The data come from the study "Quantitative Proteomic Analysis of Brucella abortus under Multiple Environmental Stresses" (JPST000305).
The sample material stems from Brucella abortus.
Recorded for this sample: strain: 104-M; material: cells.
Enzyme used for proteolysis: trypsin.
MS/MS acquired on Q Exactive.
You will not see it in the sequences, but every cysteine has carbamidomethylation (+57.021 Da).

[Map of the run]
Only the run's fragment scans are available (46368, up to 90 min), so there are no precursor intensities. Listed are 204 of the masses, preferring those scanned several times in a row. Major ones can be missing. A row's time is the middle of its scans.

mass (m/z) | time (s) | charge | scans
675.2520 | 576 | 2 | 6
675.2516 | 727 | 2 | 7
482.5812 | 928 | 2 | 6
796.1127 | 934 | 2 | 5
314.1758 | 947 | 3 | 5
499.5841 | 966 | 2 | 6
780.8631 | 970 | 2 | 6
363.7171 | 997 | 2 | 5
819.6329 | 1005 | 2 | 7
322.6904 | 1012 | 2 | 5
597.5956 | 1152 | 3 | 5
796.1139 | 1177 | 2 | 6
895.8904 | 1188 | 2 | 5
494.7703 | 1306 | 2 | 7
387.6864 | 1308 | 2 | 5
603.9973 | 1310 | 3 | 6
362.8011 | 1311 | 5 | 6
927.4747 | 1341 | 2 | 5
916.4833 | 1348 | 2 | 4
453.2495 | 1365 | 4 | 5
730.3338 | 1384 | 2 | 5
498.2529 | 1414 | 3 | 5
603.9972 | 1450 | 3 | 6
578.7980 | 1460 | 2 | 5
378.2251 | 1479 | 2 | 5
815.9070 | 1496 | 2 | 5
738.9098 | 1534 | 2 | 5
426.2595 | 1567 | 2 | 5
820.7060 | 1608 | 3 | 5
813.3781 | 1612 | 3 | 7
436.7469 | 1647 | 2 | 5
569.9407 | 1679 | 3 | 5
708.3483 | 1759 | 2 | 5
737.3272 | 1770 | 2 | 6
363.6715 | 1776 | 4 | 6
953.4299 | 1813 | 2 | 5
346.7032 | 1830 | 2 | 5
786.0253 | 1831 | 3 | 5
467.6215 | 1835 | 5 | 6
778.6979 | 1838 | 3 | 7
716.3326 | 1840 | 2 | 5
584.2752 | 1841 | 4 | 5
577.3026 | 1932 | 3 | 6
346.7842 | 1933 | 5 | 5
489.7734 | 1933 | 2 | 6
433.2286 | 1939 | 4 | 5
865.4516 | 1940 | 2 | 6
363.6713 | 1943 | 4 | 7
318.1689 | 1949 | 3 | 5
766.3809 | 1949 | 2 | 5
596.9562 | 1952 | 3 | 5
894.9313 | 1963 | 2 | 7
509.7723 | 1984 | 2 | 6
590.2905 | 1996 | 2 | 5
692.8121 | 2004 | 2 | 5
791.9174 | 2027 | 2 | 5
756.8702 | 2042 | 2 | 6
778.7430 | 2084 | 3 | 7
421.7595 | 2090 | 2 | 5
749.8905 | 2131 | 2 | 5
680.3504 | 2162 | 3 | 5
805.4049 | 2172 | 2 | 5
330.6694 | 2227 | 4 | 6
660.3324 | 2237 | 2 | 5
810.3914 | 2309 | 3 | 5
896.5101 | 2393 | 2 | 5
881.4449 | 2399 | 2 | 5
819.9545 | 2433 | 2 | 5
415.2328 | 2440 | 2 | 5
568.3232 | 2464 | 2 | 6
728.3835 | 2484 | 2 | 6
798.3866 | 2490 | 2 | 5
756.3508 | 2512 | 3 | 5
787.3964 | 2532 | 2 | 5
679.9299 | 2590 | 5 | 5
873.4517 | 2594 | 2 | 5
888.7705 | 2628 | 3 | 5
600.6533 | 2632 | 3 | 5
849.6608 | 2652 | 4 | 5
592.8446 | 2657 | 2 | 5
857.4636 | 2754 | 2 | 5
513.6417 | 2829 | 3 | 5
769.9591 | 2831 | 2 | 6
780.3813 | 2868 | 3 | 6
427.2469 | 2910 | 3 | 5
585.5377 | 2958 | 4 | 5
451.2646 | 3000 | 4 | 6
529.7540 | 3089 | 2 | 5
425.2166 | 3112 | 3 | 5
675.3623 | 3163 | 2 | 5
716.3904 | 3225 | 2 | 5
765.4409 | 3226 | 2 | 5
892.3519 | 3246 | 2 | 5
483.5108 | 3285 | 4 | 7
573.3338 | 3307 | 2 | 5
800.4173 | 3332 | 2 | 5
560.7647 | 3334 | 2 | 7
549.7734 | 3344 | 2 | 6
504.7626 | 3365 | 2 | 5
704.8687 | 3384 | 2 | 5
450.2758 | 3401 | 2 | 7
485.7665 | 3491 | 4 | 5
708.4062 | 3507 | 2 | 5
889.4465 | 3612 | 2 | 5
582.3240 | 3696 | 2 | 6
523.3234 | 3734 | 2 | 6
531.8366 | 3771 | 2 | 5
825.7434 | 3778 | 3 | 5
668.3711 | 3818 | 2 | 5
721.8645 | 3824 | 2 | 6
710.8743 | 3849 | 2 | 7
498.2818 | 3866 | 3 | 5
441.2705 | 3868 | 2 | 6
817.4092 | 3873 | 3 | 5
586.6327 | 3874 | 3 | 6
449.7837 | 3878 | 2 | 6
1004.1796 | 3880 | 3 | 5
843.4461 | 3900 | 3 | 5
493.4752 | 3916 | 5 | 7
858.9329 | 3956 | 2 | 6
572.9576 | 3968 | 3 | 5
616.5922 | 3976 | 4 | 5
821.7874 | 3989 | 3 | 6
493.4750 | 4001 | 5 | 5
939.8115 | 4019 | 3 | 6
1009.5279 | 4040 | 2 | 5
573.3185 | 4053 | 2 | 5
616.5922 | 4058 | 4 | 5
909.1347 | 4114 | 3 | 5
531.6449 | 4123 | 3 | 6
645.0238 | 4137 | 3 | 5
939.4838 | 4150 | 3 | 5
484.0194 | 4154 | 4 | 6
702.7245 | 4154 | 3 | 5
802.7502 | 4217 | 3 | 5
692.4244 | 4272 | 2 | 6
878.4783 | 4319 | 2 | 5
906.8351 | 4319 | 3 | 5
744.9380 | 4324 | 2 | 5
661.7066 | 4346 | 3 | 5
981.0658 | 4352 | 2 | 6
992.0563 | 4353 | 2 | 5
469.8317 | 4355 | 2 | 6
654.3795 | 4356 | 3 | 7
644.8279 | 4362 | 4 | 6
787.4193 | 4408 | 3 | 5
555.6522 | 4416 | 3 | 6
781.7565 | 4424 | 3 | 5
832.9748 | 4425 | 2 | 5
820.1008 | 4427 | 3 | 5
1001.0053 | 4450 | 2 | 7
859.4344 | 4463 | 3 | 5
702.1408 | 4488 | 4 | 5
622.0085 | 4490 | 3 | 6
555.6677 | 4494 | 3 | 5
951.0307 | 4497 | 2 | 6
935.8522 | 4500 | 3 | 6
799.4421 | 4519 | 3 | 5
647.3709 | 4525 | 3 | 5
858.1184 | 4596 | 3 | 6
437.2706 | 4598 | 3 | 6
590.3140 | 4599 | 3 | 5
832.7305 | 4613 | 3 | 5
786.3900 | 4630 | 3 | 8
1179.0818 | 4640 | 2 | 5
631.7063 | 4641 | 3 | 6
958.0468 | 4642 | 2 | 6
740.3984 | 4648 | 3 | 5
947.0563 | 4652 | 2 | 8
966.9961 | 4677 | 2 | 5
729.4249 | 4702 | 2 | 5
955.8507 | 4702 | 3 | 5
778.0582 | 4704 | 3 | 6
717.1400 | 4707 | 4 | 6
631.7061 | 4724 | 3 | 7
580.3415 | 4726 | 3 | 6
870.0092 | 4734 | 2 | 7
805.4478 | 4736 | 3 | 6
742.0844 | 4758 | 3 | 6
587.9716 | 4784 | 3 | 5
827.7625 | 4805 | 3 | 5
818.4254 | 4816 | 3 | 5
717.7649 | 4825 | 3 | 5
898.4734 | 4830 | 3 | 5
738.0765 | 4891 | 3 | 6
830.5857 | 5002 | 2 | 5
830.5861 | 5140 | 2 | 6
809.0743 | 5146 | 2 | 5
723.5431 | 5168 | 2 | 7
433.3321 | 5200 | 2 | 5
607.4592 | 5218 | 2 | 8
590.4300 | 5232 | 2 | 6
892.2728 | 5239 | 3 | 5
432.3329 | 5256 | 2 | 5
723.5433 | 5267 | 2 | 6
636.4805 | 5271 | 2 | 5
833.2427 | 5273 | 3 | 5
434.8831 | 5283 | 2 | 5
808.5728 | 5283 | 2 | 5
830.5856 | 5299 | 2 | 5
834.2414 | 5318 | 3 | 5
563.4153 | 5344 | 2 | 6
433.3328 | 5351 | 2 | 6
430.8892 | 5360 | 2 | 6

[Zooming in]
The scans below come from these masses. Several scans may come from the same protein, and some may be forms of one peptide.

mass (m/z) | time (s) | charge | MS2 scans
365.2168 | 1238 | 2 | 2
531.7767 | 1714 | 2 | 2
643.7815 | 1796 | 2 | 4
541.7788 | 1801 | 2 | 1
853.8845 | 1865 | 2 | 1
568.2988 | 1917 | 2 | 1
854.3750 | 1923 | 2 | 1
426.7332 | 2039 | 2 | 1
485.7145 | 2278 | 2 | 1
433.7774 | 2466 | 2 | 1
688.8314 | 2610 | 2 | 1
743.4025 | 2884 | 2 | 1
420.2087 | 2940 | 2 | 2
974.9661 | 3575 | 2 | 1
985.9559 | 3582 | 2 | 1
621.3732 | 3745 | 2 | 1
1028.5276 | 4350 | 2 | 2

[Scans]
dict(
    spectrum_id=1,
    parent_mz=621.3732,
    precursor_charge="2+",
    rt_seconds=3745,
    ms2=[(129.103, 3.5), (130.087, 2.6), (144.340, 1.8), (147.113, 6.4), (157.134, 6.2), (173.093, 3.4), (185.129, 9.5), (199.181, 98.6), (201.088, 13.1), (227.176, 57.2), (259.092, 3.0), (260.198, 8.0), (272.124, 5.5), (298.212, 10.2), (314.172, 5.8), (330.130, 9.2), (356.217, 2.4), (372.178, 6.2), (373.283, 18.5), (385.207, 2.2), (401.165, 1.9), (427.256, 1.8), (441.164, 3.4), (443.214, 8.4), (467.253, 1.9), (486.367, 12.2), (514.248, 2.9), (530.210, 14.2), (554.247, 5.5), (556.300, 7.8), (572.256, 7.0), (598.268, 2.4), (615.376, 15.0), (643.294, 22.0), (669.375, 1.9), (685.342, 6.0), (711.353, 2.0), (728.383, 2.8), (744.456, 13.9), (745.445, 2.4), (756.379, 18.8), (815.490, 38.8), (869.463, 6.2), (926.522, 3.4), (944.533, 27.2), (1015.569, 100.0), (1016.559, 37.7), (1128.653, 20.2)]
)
Candidate: ILAEAEEILLK
ID confidence: 99%
Not ruled out: none
Source protein: Oligopeptide ABC transporter, periplasmic oligopeptide-binding protein (BruAb2_0685, Q577U2)
Identified fragments:
y(9)	1015.569
a(2)	199.181
b(2)	227.176
y(7)	815.490
y(8)	944.533
y(10)	1128.653
b(7)	756.379
y(3)	373.283
y(6)	744.456
int(AE)	201.088
y(4)	486.367
b(3)	298.212
int(LA)	185.129
int(EAE)	330.130
int(AEEI)	443.214
y(2)	260.198
y(1)	147.113
b(8)	869.463
int(EEI)	372.178
int(LA-CO)	157.134
int(LAE)	314.172
int(AEA)	272.124
y(1)-H2O	129.103
int(AE-CO)	173.093
y(8)-H2O	926.522
int(EE)	259.092
a(7)	728.383
y(1)-NH3	130.087
int(EIL)	356.217
int(LAEA)	385.207
int(AEAE)	401.165
b(4)	427.256

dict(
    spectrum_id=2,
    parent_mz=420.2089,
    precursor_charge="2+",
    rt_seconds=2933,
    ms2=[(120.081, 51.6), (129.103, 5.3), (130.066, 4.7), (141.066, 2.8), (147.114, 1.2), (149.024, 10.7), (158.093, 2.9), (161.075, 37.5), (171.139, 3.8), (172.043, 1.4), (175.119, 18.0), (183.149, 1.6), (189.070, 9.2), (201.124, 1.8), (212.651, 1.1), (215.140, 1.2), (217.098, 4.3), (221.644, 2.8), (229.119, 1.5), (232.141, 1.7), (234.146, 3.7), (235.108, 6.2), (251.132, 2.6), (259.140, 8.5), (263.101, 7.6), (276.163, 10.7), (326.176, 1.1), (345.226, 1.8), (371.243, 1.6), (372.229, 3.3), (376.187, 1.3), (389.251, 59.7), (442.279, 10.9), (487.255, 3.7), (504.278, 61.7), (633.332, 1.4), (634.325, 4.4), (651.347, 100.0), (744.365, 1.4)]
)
Candidate: GMFDLTR
ID confidence: 99%
Not ruled out: none
Source protein: Oligopeptide ABC transporter, periplasmic oligopeptide-binding protein (BruAb2_0685, Q577U2)
Identified fragments:
y(5)	651.347
y(4)	504.278
y(3)	389.251
Imm-F	120.081
a(2)	161.075
y(1)	175.119
b(2)	189.070
y(2)-NH3	259.140
int(FD)	263.101
int(FD-CO)	235.108
y(5)-NH3	634.325
y(4)-NH3	487.255
y(3)-NH3	372.229
y(1)-NH3	158.093
int(DL-CO)	201.124
y(3)-H2O	371.243
int(DL)	229.119
y(5)-H2O	633.332
int(FDL)	376.187
int(LT)	215.140
y(5)(2+)	326.176

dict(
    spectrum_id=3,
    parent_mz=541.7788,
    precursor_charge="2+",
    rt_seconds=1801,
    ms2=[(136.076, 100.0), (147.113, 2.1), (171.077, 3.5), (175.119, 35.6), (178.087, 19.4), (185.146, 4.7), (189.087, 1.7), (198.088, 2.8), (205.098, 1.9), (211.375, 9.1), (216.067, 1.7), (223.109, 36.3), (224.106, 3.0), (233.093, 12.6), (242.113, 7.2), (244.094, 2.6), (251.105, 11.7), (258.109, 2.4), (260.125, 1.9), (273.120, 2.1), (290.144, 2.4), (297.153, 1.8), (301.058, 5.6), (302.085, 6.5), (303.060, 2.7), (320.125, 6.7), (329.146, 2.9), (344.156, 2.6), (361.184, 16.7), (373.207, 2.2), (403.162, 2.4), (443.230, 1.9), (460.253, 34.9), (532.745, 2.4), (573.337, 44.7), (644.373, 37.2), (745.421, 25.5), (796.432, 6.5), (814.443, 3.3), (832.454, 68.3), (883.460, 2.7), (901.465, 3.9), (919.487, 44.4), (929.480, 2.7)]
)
Candidate: YSSTALVADR
ID confidence: 99%
Not ruled out: none
Source protein: Oligopeptide ABC transporter, periplasmic oligopeptide-binding protein (BruAb2_0685, Q577U2)
Identified fragments:
Imm-Y	136.076
y(8)	832.454
y(5)	573.337
y(9)	919.487
y(6)	644.373
a(2)	223.109
y(1)	175.119
y(4)	460.253
y(7)	745.421
y(3)	361.184
b(2)-H2O	233.093
b(2)	251.105
int(STA-H2O)	242.113
b(3)-H2O	320.125
int(ST-H2O)	171.077
y(8)-H2O	814.443
y(3)-NH3	344.156
y(2)	290.144
int(STAL)	373.207
y(2)-NH3	273.120
y(4)-NH3	443.230
int(STA)	260.125
int(ST)	189.087

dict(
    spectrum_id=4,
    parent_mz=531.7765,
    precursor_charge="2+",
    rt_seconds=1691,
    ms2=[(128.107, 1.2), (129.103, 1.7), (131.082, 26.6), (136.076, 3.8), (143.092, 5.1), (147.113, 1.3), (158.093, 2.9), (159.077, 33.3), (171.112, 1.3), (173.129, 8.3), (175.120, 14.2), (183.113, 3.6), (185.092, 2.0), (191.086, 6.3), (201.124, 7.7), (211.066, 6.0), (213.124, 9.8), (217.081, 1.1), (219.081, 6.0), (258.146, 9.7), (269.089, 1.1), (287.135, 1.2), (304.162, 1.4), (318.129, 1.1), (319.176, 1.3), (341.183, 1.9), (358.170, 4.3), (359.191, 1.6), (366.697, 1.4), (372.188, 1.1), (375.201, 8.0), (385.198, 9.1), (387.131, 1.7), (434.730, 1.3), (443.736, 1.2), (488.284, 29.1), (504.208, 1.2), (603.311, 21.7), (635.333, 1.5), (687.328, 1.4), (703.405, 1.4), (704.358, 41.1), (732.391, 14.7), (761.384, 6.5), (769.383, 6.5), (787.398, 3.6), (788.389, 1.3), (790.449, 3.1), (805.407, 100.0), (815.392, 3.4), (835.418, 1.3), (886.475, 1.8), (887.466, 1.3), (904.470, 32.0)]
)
Candidate: SAVTTDLAER
ID confidence: 99%
Not ruled out: none
Source protein: Oligopeptide ABC transporter, periplasmic oligopeptide-binding protein (BruAb2_0685, Q577U2)
Identified fragments:
y(7)	805.407
y(6)	704.358
b(2)	159.077
y(8)	904.470
y(4)	488.284
a(2)	131.082
y(5)	603.311
y(1)	175.120
b(3)	258.146
int(VT-CO)	173.129
y(3)	375.201
int(VT)	201.124
y(3)-NH3	358.170
y(7)-H2O	787.398
int(VT-H2O)	183.113
y(1)-NH3	158.093
b(4)-H2O	341.183
b(4)	359.191
y(6)-NH3	687.328
y(2)	304.162
int(AV)	171.112
y(8)-H2O(2+)	443.736
y(2)-NH3	287.135
int(TTD)	318.129
int(TD)	217.081

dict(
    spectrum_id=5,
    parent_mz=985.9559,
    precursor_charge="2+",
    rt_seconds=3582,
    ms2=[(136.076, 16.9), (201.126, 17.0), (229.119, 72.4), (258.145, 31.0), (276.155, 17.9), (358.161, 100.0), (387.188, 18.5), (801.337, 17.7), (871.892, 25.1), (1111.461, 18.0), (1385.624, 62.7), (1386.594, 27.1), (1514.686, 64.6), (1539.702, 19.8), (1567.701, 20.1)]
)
Candidate: LDEVEGTTYFNYLQEK with a sodium ion in place of a proton (+21.982 Da) (unlocalised)
ID confidence: 40%
Not ruled out: none
Source protein: Oligopeptide ABC transporter, periplasmic oligopeptide-binding protein (BruAb2_0685, Q577U2), if the peptide is right
Identified fragments:
b(3)	358.161
b(2)	229.119
y(12)	1514.686
y(2)-H2O	258.145
y(14)(2+)	871.892
b(13)	1567.701
a(13)	1539.702
y(3)-NH3	387.188
y(2)	276.155
a(2)	201.126
Imm-Y	136.076

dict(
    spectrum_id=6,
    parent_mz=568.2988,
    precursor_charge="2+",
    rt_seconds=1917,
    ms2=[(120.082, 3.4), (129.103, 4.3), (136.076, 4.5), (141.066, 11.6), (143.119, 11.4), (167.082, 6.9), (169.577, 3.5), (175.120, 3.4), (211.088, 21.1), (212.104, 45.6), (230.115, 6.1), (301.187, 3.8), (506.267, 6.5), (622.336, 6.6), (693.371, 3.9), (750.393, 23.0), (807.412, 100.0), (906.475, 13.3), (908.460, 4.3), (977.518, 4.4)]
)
Candidate: GTAVGGAYNIGR
ID confidence: 99%
Not ruled out: none
Source protein: MucK, cis,cis-muconate transport protein (mucK, Q579M6)
Identified fragments:
y(8)	807.412
b(3)-H2O	212.104
y(7)	750.393
y(9)	906.475
b(2)-H2O	141.066
y(5)	622.336
b(3)	230.115
Imm-Y	136.076
y(10)	977.518
y(6)	693.371
y(1)	175.120

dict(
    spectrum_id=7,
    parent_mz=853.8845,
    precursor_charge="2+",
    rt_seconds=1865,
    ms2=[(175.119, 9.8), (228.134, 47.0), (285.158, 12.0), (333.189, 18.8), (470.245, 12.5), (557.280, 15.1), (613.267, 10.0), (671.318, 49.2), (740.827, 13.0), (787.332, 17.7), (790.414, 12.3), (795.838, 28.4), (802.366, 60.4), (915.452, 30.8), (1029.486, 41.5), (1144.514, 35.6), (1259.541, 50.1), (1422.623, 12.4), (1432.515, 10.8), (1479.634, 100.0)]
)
Candidate: VQGYDDNLMNSHGTR
ID confidence: 99%
Not ruled out: none
Source protein: Oligopeptide ABC transporter, periplasmic oligopeptide-binding protein (BruAb2_0685, Q577U2)
Identified fragments:
y(13)	1479.634
y(7)	802.366
y(11)	1259.541
y(6)	671.318
b(2)	228.134
y(9)	1029.486
y(10)	1144.514
y(8)	915.452
y(14)-NH3(2+)	795.838
y(3)	333.189
y(5)	557.280
y(4)	470.245
y(12)	1422.623
b(3)	285.158
y(1)	175.119

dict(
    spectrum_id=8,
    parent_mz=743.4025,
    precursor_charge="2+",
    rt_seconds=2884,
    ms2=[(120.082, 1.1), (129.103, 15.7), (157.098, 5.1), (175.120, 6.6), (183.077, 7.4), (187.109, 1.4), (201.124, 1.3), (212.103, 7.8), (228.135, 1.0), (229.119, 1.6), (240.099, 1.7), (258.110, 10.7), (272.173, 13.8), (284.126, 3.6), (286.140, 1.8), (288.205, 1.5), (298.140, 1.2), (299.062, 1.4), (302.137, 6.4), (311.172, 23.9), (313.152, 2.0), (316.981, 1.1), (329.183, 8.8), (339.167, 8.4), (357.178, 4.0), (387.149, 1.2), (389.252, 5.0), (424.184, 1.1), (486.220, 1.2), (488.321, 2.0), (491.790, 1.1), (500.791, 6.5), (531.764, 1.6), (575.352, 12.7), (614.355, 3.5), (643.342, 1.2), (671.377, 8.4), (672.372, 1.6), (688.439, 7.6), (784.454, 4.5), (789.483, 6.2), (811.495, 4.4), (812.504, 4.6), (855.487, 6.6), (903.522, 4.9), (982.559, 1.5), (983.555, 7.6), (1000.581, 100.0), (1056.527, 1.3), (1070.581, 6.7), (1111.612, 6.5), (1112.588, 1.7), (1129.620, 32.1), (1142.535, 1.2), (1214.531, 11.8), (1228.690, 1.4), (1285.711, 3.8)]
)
Candidate: EAGVEPNTLSVTLR
ID confidence: 99%
Not ruled out: none
Source protein: Oligopeptide ABC transporter, periplasmic oligopeptide-binding protein (BruAb2_0685, Q577U2)
Identified fragments:
y(9)	1000.581
y(10)	1129.620
int(GV-CO)	129.103
y(5)	575.352
b(3)	258.110
a(4)	329.183
b(4)-H2O	339.167
int(PN)	212.103
y(9)-NH3	983.555
y(6)	688.439
b(2)-H2O	183.077
y(1)	175.120
y(9)(2+)	500.791
y(10)-H2O	1111.612
y(7)	789.483
int(GV)	157.098
y(3)	389.252
y(8)	903.522
b(4)	357.178
y(12)	1285.711
y(4)	488.321
int(PNT)	313.152
int(GVE)	286.140
y(10)-NH3	1112.588
b(3)-H2O	240.099
int(VE)	229.119
y(2)	288.205
y(9)-H2O	982.559
int(SV)	187.109
y(11)	1228.690
int(LS)	201.124
b(5)	486.220
y(9)-H2O(2+)	491.790
int(AGV)	228.135

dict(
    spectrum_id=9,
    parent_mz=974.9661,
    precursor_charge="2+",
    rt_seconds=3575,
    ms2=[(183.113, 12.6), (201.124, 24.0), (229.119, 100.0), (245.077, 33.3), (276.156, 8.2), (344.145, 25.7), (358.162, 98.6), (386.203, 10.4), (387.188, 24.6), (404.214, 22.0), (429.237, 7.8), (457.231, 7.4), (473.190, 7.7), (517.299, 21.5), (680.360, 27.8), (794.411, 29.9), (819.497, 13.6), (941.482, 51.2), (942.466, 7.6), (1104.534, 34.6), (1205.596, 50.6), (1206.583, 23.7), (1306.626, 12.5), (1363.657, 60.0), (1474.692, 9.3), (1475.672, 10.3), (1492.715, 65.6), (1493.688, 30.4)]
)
Candidate: LDEVEGTTYFNYLQEK
ID confidence: 99%
Not ruled out: none
Source protein: Oligopeptide ABC transporter, periplasmic oligopeptide-binding protein (BruAb2_0685, Q577U2)
Identified fragments:
b(2)	229.119
b(3)	358.162
y(12)	1492.715
y(11)	1363.657
y(7)	941.482
y(9)	1205.596
y(8)	1104.534
int(DE)	245.077
y(6)	794.411
y(5)	680.360
int(DEV)	344.145
y(3)-NH3	387.188
a(2)	201.124
y(3)	404.214
y(4)	517.299
y(10)	1306.626
y(3)-H2O	386.203
y(12)-NH3	1475.672
y(12)-H2O	1474.692
y(2)	276.156
a(4)	429.237
int(DEVE)	473.190
b(4)	457.231

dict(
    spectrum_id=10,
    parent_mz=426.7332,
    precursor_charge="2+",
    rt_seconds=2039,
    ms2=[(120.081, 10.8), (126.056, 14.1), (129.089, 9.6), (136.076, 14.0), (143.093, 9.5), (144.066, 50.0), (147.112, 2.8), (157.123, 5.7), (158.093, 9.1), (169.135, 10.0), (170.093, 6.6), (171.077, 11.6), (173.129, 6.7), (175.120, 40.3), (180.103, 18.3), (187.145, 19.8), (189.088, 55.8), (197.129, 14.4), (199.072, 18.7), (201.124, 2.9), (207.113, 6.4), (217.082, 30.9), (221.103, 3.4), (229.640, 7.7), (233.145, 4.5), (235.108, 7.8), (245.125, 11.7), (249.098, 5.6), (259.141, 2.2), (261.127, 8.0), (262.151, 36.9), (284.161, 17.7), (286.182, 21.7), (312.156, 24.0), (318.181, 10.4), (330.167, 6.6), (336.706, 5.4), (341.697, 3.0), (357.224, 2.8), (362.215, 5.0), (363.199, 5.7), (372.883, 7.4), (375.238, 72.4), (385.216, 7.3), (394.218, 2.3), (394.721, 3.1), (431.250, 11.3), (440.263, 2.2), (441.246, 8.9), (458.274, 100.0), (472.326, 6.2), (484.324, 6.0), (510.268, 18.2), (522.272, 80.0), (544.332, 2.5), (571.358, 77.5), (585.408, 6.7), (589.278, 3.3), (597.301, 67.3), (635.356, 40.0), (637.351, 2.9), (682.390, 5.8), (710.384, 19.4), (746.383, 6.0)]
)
Candidate: AAISFSTR
ID confidence: 90%
Not ruled out: none
Source protein: Lipid A biosynthesis lauroyl acyltransferase, hypothetical (BruAb1_0863, Q57DQ5)
Identified fragments:
y(5)	597.301
y(1)	175.120
y(6)	710.384
y(4)	510.268
Imm-F	120.081
y(1)-NH3	158.093
y(3)	363.199
y(2)-NH3	259.141

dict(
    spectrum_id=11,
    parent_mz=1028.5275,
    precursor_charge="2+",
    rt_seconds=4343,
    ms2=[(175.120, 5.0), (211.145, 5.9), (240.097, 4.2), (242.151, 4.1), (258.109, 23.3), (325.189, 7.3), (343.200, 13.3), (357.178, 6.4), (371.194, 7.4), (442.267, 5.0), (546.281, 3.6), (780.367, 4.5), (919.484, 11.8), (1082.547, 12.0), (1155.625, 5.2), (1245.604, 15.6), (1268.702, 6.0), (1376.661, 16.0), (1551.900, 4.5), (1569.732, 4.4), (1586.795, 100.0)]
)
Candidate: EGAIVPLMYYSSTALVADR
ID confidence: 90%
Not ruled out: none
Source protein: Oligopeptide ABC transporter, periplasmic oligopeptide-binding protein (BruAb2_0685, Q577U2)
Identified fragments:
y(14)	1586.795
b(3)	258.109
y(12)	1376.661
y(11)	1245.604
a(4)	343.200
y(10)	1082.547
y(9)	919.484
b(4)	371.194
int(PL)	211.145
y(1)	175.120
b(3)-H2O	240.097
int(GAI)	242.151

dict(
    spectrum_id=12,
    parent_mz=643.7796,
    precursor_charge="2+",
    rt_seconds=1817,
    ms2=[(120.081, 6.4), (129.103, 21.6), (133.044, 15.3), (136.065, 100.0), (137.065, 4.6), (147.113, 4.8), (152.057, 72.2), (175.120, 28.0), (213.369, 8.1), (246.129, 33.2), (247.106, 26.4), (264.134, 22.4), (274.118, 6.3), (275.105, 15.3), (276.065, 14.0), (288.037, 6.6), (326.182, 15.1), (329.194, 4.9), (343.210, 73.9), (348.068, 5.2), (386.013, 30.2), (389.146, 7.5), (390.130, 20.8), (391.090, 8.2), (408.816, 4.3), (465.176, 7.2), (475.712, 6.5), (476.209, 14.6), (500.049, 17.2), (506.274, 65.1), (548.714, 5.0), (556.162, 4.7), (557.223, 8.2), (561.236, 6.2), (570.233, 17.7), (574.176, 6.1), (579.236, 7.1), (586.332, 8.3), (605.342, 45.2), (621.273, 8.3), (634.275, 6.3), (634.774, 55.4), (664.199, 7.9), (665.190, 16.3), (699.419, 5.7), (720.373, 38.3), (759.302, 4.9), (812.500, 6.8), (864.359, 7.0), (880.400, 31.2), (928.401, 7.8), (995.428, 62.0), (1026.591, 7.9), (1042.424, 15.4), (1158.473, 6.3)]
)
Candidate: QYDCDVYPAR
ID confidence: 99%
Not ruled out: none
Source protein: Lipid A biosynthesis lauroyl acyltransferase, hypothetical (BruAb1_0863, Q57DQ5)
Identified fragments:
y(3)	343.210
y(4)	506.274
y(8)	995.428
precursor-H2O(2+)	634.774
y(5)	605.342
y(6)	720.373
y(7)	880.400
y(1)	175.120
a(2)	264.134
b(3)-NH3	390.130
b(5)-NH3	665.190
Imm-C(cam)	133.044
b(2)-NH3	275.105
y(3)-NH3	326.182
int(DC)	276.065
int(DCD)	391.090
b(5)-H2O	664.199
b(3)-H2O	389.146
b(2)-H2O	274.118

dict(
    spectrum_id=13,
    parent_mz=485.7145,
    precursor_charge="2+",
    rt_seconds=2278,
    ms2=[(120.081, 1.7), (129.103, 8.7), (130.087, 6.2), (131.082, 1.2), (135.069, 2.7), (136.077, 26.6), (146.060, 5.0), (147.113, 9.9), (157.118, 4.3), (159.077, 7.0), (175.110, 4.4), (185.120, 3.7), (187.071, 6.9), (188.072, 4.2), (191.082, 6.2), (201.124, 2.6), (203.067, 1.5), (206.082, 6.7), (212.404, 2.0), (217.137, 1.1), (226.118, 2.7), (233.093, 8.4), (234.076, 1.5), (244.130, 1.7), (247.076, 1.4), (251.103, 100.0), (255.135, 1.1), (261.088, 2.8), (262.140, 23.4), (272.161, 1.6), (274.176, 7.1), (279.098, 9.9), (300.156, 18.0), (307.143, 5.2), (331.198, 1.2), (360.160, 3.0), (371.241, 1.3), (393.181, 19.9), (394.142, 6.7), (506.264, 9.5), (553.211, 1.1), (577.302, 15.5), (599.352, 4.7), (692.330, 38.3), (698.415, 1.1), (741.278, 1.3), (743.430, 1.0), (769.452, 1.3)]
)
Candidate: DYDALMDK
ID confidence: 99%
Not ruled out: none
Source protein: Oligopeptide ABC transporter, periplasmic oligopeptide-binding protein (BruAb2_0685, Q577U2)
Identified fragments:
a(2)	251.103
y(6)	692.330
Imm-Y	136.077
y(2)	262.140
y(3)	393.181
int(DAL)	300.156
y(5)	577.302
y(1)	147.113
b(2)	279.098
y(4)	506.264
y(1)-H2O	129.103
int(DA-CO)	159.077
int(DA)	187.071
y(1)-NH3	130.087
int(LMD)	360.160
b(2)-H2O	261.088
y(2)-H2O	244.130
int(MD)	247.076

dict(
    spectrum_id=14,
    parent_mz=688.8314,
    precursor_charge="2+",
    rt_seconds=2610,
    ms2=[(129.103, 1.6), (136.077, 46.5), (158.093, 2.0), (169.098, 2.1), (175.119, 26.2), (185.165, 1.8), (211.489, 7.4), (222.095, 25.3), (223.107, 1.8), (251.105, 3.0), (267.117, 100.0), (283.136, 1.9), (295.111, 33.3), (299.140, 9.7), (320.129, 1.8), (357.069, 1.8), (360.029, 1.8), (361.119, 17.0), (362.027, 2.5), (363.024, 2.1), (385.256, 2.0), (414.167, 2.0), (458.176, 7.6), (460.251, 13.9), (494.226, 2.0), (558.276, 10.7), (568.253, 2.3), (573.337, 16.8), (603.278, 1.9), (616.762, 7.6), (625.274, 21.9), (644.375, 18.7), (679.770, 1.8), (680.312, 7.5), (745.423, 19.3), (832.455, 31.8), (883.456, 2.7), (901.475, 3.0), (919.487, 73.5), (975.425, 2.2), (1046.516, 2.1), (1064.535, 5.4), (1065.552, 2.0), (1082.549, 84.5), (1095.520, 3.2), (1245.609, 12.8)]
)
Compared with scan 3, the neutral mass is about 294.11 Da heavier. The peaks in common include that scan's y(1), y(4), y(5), y(6), y(7), y(8) and y(9).
Candidate: MYYSSTALVADR
ID confidence: 99%
Not ruled out: none
Source protein: Oligopeptide ABC transporter, periplasmic oligopeptide-binding protein (BruAb2_0685, Q577U2)
Identified fragments:
a(2)	267.117
y(10)	1082.549
y(9)	919.487
Imm-Y	136.077
b(2)	295.111
y(8)	832.455
y(1)	175.119
y(7)	745.423
y(6)	644.375
y(5)	573.337
y(4)	460.251
y(11)	1245.609
b(3)	458.176
precursor-NH3(2+)	680.312
y(10)-H2O	1064.535
y(9)-H2O	901.475
int(YS)	251.105
int(YYS)	414.167
y(1)-NH3	158.093
int(YS-CO)	223.107

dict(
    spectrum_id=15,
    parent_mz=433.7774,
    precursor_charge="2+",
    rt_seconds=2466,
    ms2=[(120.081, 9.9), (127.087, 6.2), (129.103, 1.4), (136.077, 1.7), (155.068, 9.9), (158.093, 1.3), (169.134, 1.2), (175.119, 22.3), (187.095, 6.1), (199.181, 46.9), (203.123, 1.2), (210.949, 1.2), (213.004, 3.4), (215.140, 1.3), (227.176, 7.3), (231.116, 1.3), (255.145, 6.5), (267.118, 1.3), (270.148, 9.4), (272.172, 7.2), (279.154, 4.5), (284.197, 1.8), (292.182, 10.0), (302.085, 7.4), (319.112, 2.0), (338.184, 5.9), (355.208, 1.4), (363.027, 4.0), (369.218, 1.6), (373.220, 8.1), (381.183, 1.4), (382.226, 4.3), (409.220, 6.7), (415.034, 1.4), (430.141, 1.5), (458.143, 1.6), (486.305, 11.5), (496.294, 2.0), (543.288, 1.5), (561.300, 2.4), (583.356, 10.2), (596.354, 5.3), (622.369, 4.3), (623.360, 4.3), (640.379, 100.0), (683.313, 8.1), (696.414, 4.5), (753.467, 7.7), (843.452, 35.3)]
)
Candidate: LIGPLTPR
ID confidence: 99%
Not ruled out: none
Source protein: Lipid A biosynthesis lauroyl acyltransferase, hypothetical (BruAb1_0863, Q57DQ5)
Identified fragments:
y(6)	640.379
a(2)	199.181
y(1)	175.119
y(4)	486.305
y(5)	583.356
y(5)(2+)	292.182
y(3)	373.220
y(7)	753.467
b(2)	227.176
y(2)	272.172
y(2)-NH3	255.145
y(6)-H2O	622.369
b(3)	284.197
y(3)-H2O	355.208
y(1)-NH3	158.093
int(LT)	215.140

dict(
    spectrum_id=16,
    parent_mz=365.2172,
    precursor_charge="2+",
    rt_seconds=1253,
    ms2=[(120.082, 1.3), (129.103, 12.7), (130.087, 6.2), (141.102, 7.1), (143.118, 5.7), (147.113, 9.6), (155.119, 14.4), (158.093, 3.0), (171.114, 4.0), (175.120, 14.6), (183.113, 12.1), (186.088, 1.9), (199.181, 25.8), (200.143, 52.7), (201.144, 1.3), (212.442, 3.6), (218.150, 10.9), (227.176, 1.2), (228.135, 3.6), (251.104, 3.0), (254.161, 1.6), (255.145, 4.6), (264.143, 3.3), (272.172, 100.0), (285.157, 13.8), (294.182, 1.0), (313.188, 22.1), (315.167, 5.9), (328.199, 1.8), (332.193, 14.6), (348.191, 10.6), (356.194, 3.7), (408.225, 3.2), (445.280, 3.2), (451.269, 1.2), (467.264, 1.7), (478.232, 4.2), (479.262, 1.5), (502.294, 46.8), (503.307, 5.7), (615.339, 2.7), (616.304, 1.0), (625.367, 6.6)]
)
Candidate: NIGINAK
ID confidence: 99%
Not ruled out: none
Source protein: Oligopeptide ABC transporter, periplasmic oligopeptide-binding protein (BruAb2_0685, Q577U2)
Identified fragments:
a(2)	200.143
y(5)	502.294
y(3)	332.193
b(3)	285.157
y(1)-H2O	129.103
y(2)	218.150
y(1)	147.113
y(1)-NH3	130.087
y(3)-NH3	315.167
int(GINA)	356.194
b(2)	228.135
y(4)	445.280
a(2)+i	201.144

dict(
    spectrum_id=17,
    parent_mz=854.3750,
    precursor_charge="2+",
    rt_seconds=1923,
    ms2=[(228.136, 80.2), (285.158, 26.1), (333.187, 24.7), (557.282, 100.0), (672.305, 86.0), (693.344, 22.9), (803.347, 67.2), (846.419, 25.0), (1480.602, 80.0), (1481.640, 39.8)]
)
Against scan 7, the neutral mass is about 0.98 Da heavier. Recurring here: that scan's b(2), b(3), y(3) and y(5). Moved by the same mass: scan 7's y(6) to 672.305, y(7) to 803.347, y(13) to 1480.602.
Candidate: VQGYDDNLMN[+0.9840]SHGTR
ID confidence: 90%
Not ruled out: none
Source protein: Oligopeptide ABC transporter, periplasmic oligopeptide-binding protein (BruAb2_0685, Q577U2)
Identified fragments:
y(5)	557.282
y(6)	672.305
b(2)	228.136
y(13)	1480.602
y(7)	803.347
b(3)	285.158
y(3)	333.187

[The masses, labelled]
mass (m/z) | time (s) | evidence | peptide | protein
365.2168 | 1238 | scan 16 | NIGINAK | Oligopeptide ABC transporter, periplasmic oligopeptide-binding protein (Q577U2)
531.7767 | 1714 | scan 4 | SAVTTDLAER | Oligopeptide ABC transporter, periplasmic oligopeptide-binding protein (Q577U2)
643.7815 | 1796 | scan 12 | QYDCDVYPAR | Lipid A biosynthesis lauroyl acyltransferase, hypothetical (Q57DQ5)
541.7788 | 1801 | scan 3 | YSSTALVADR | Oligopeptide ABC transporter, periplasmic oligopeptide-binding protein (Q577U2)
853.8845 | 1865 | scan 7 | VQGYDDNLMNSHGTR | Oligopeptide ABC transporter, periplasmic oligopeptide-binding protein (Q577U2)
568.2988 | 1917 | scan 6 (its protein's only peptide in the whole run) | GTAVGGAYNIGR | mucK (rests on one peptide)
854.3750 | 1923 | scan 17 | VQGYDDNLMN[+0.9840]SHGTR | Oligopeptide ABC transporter, periplasmic oligopeptide-binding protein (Q577U2)
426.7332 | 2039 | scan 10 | AAISFSTR | Lipid A biosynthesis lauroyl acyltransferase, hypothetical (Q57DQ5)
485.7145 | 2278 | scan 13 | DYDALMDK | Oligopeptide ABC transporter, periplasmic oligopeptide-binding protein (Q577U2)
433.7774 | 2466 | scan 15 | LIGPLTPR | Lipid A biosynthesis lauroyl acyltransferase, hypothetical (Q57DQ5)
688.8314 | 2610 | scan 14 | MYYSSTALVADR | Oligopeptide ABC transporter, periplasmic oligopeptide-binding protein (Q577U2)
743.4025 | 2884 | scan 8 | EAGVEPNTLSVTLR | Oligopeptide ABC transporter, periplasmic oligopeptide-binding protein (Q577U2)
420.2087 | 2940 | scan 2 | GMFDLTR | Oligopeptide ABC transporter, periplasmic oligopeptide-binding protein (Q577U2)
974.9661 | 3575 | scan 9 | LDEVEGTTYFNYLQEK | Oligopeptide ABC transporter, periplasmic oligopeptide-binding protein (Q577U2)
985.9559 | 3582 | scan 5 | LDEVEGTTYFNYLQEK, carrying a sodium ion in place of a proton (+21.982 Da) at an undetermined site (only a guess) | Oligopeptide ABC transporter, periplasmic oligopeptide-binding protein (Q577U2), if the peptide is right
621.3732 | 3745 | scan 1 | ILAEAEEILLK | Oligopeptide ABC transporter, periplasmic oligopeptide-binding protein (Q577U2)
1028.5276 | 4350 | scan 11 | EGAIVPLMYYSSTALVADR | Oligopeptide ABC transporter, periplasmic oligopeptide-binding protein (Q577U2)

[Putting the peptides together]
- Scans 1, 2, 3, 4, 7, 8, 9, 11, 13, 14, 16 and 17: 11 peptides of Oligopeptide ABC transporter, periplasmic oligopeptide-binding protein (BruAb2_0685, Q577U2). These scans cover residues 361-374, 394-423, 455-472 and 475-519 of its 525 residues. Scan 5 may belong here too.
- Scans 10, 12 and 15: 3 peptides of Lipid A biosynthesis lauroyl acyltransferase, hypothetical (BruAb1_0863, Q57DQ5). These scans cover residues 42-49, 53-60 and 240-249 of its 308 residues.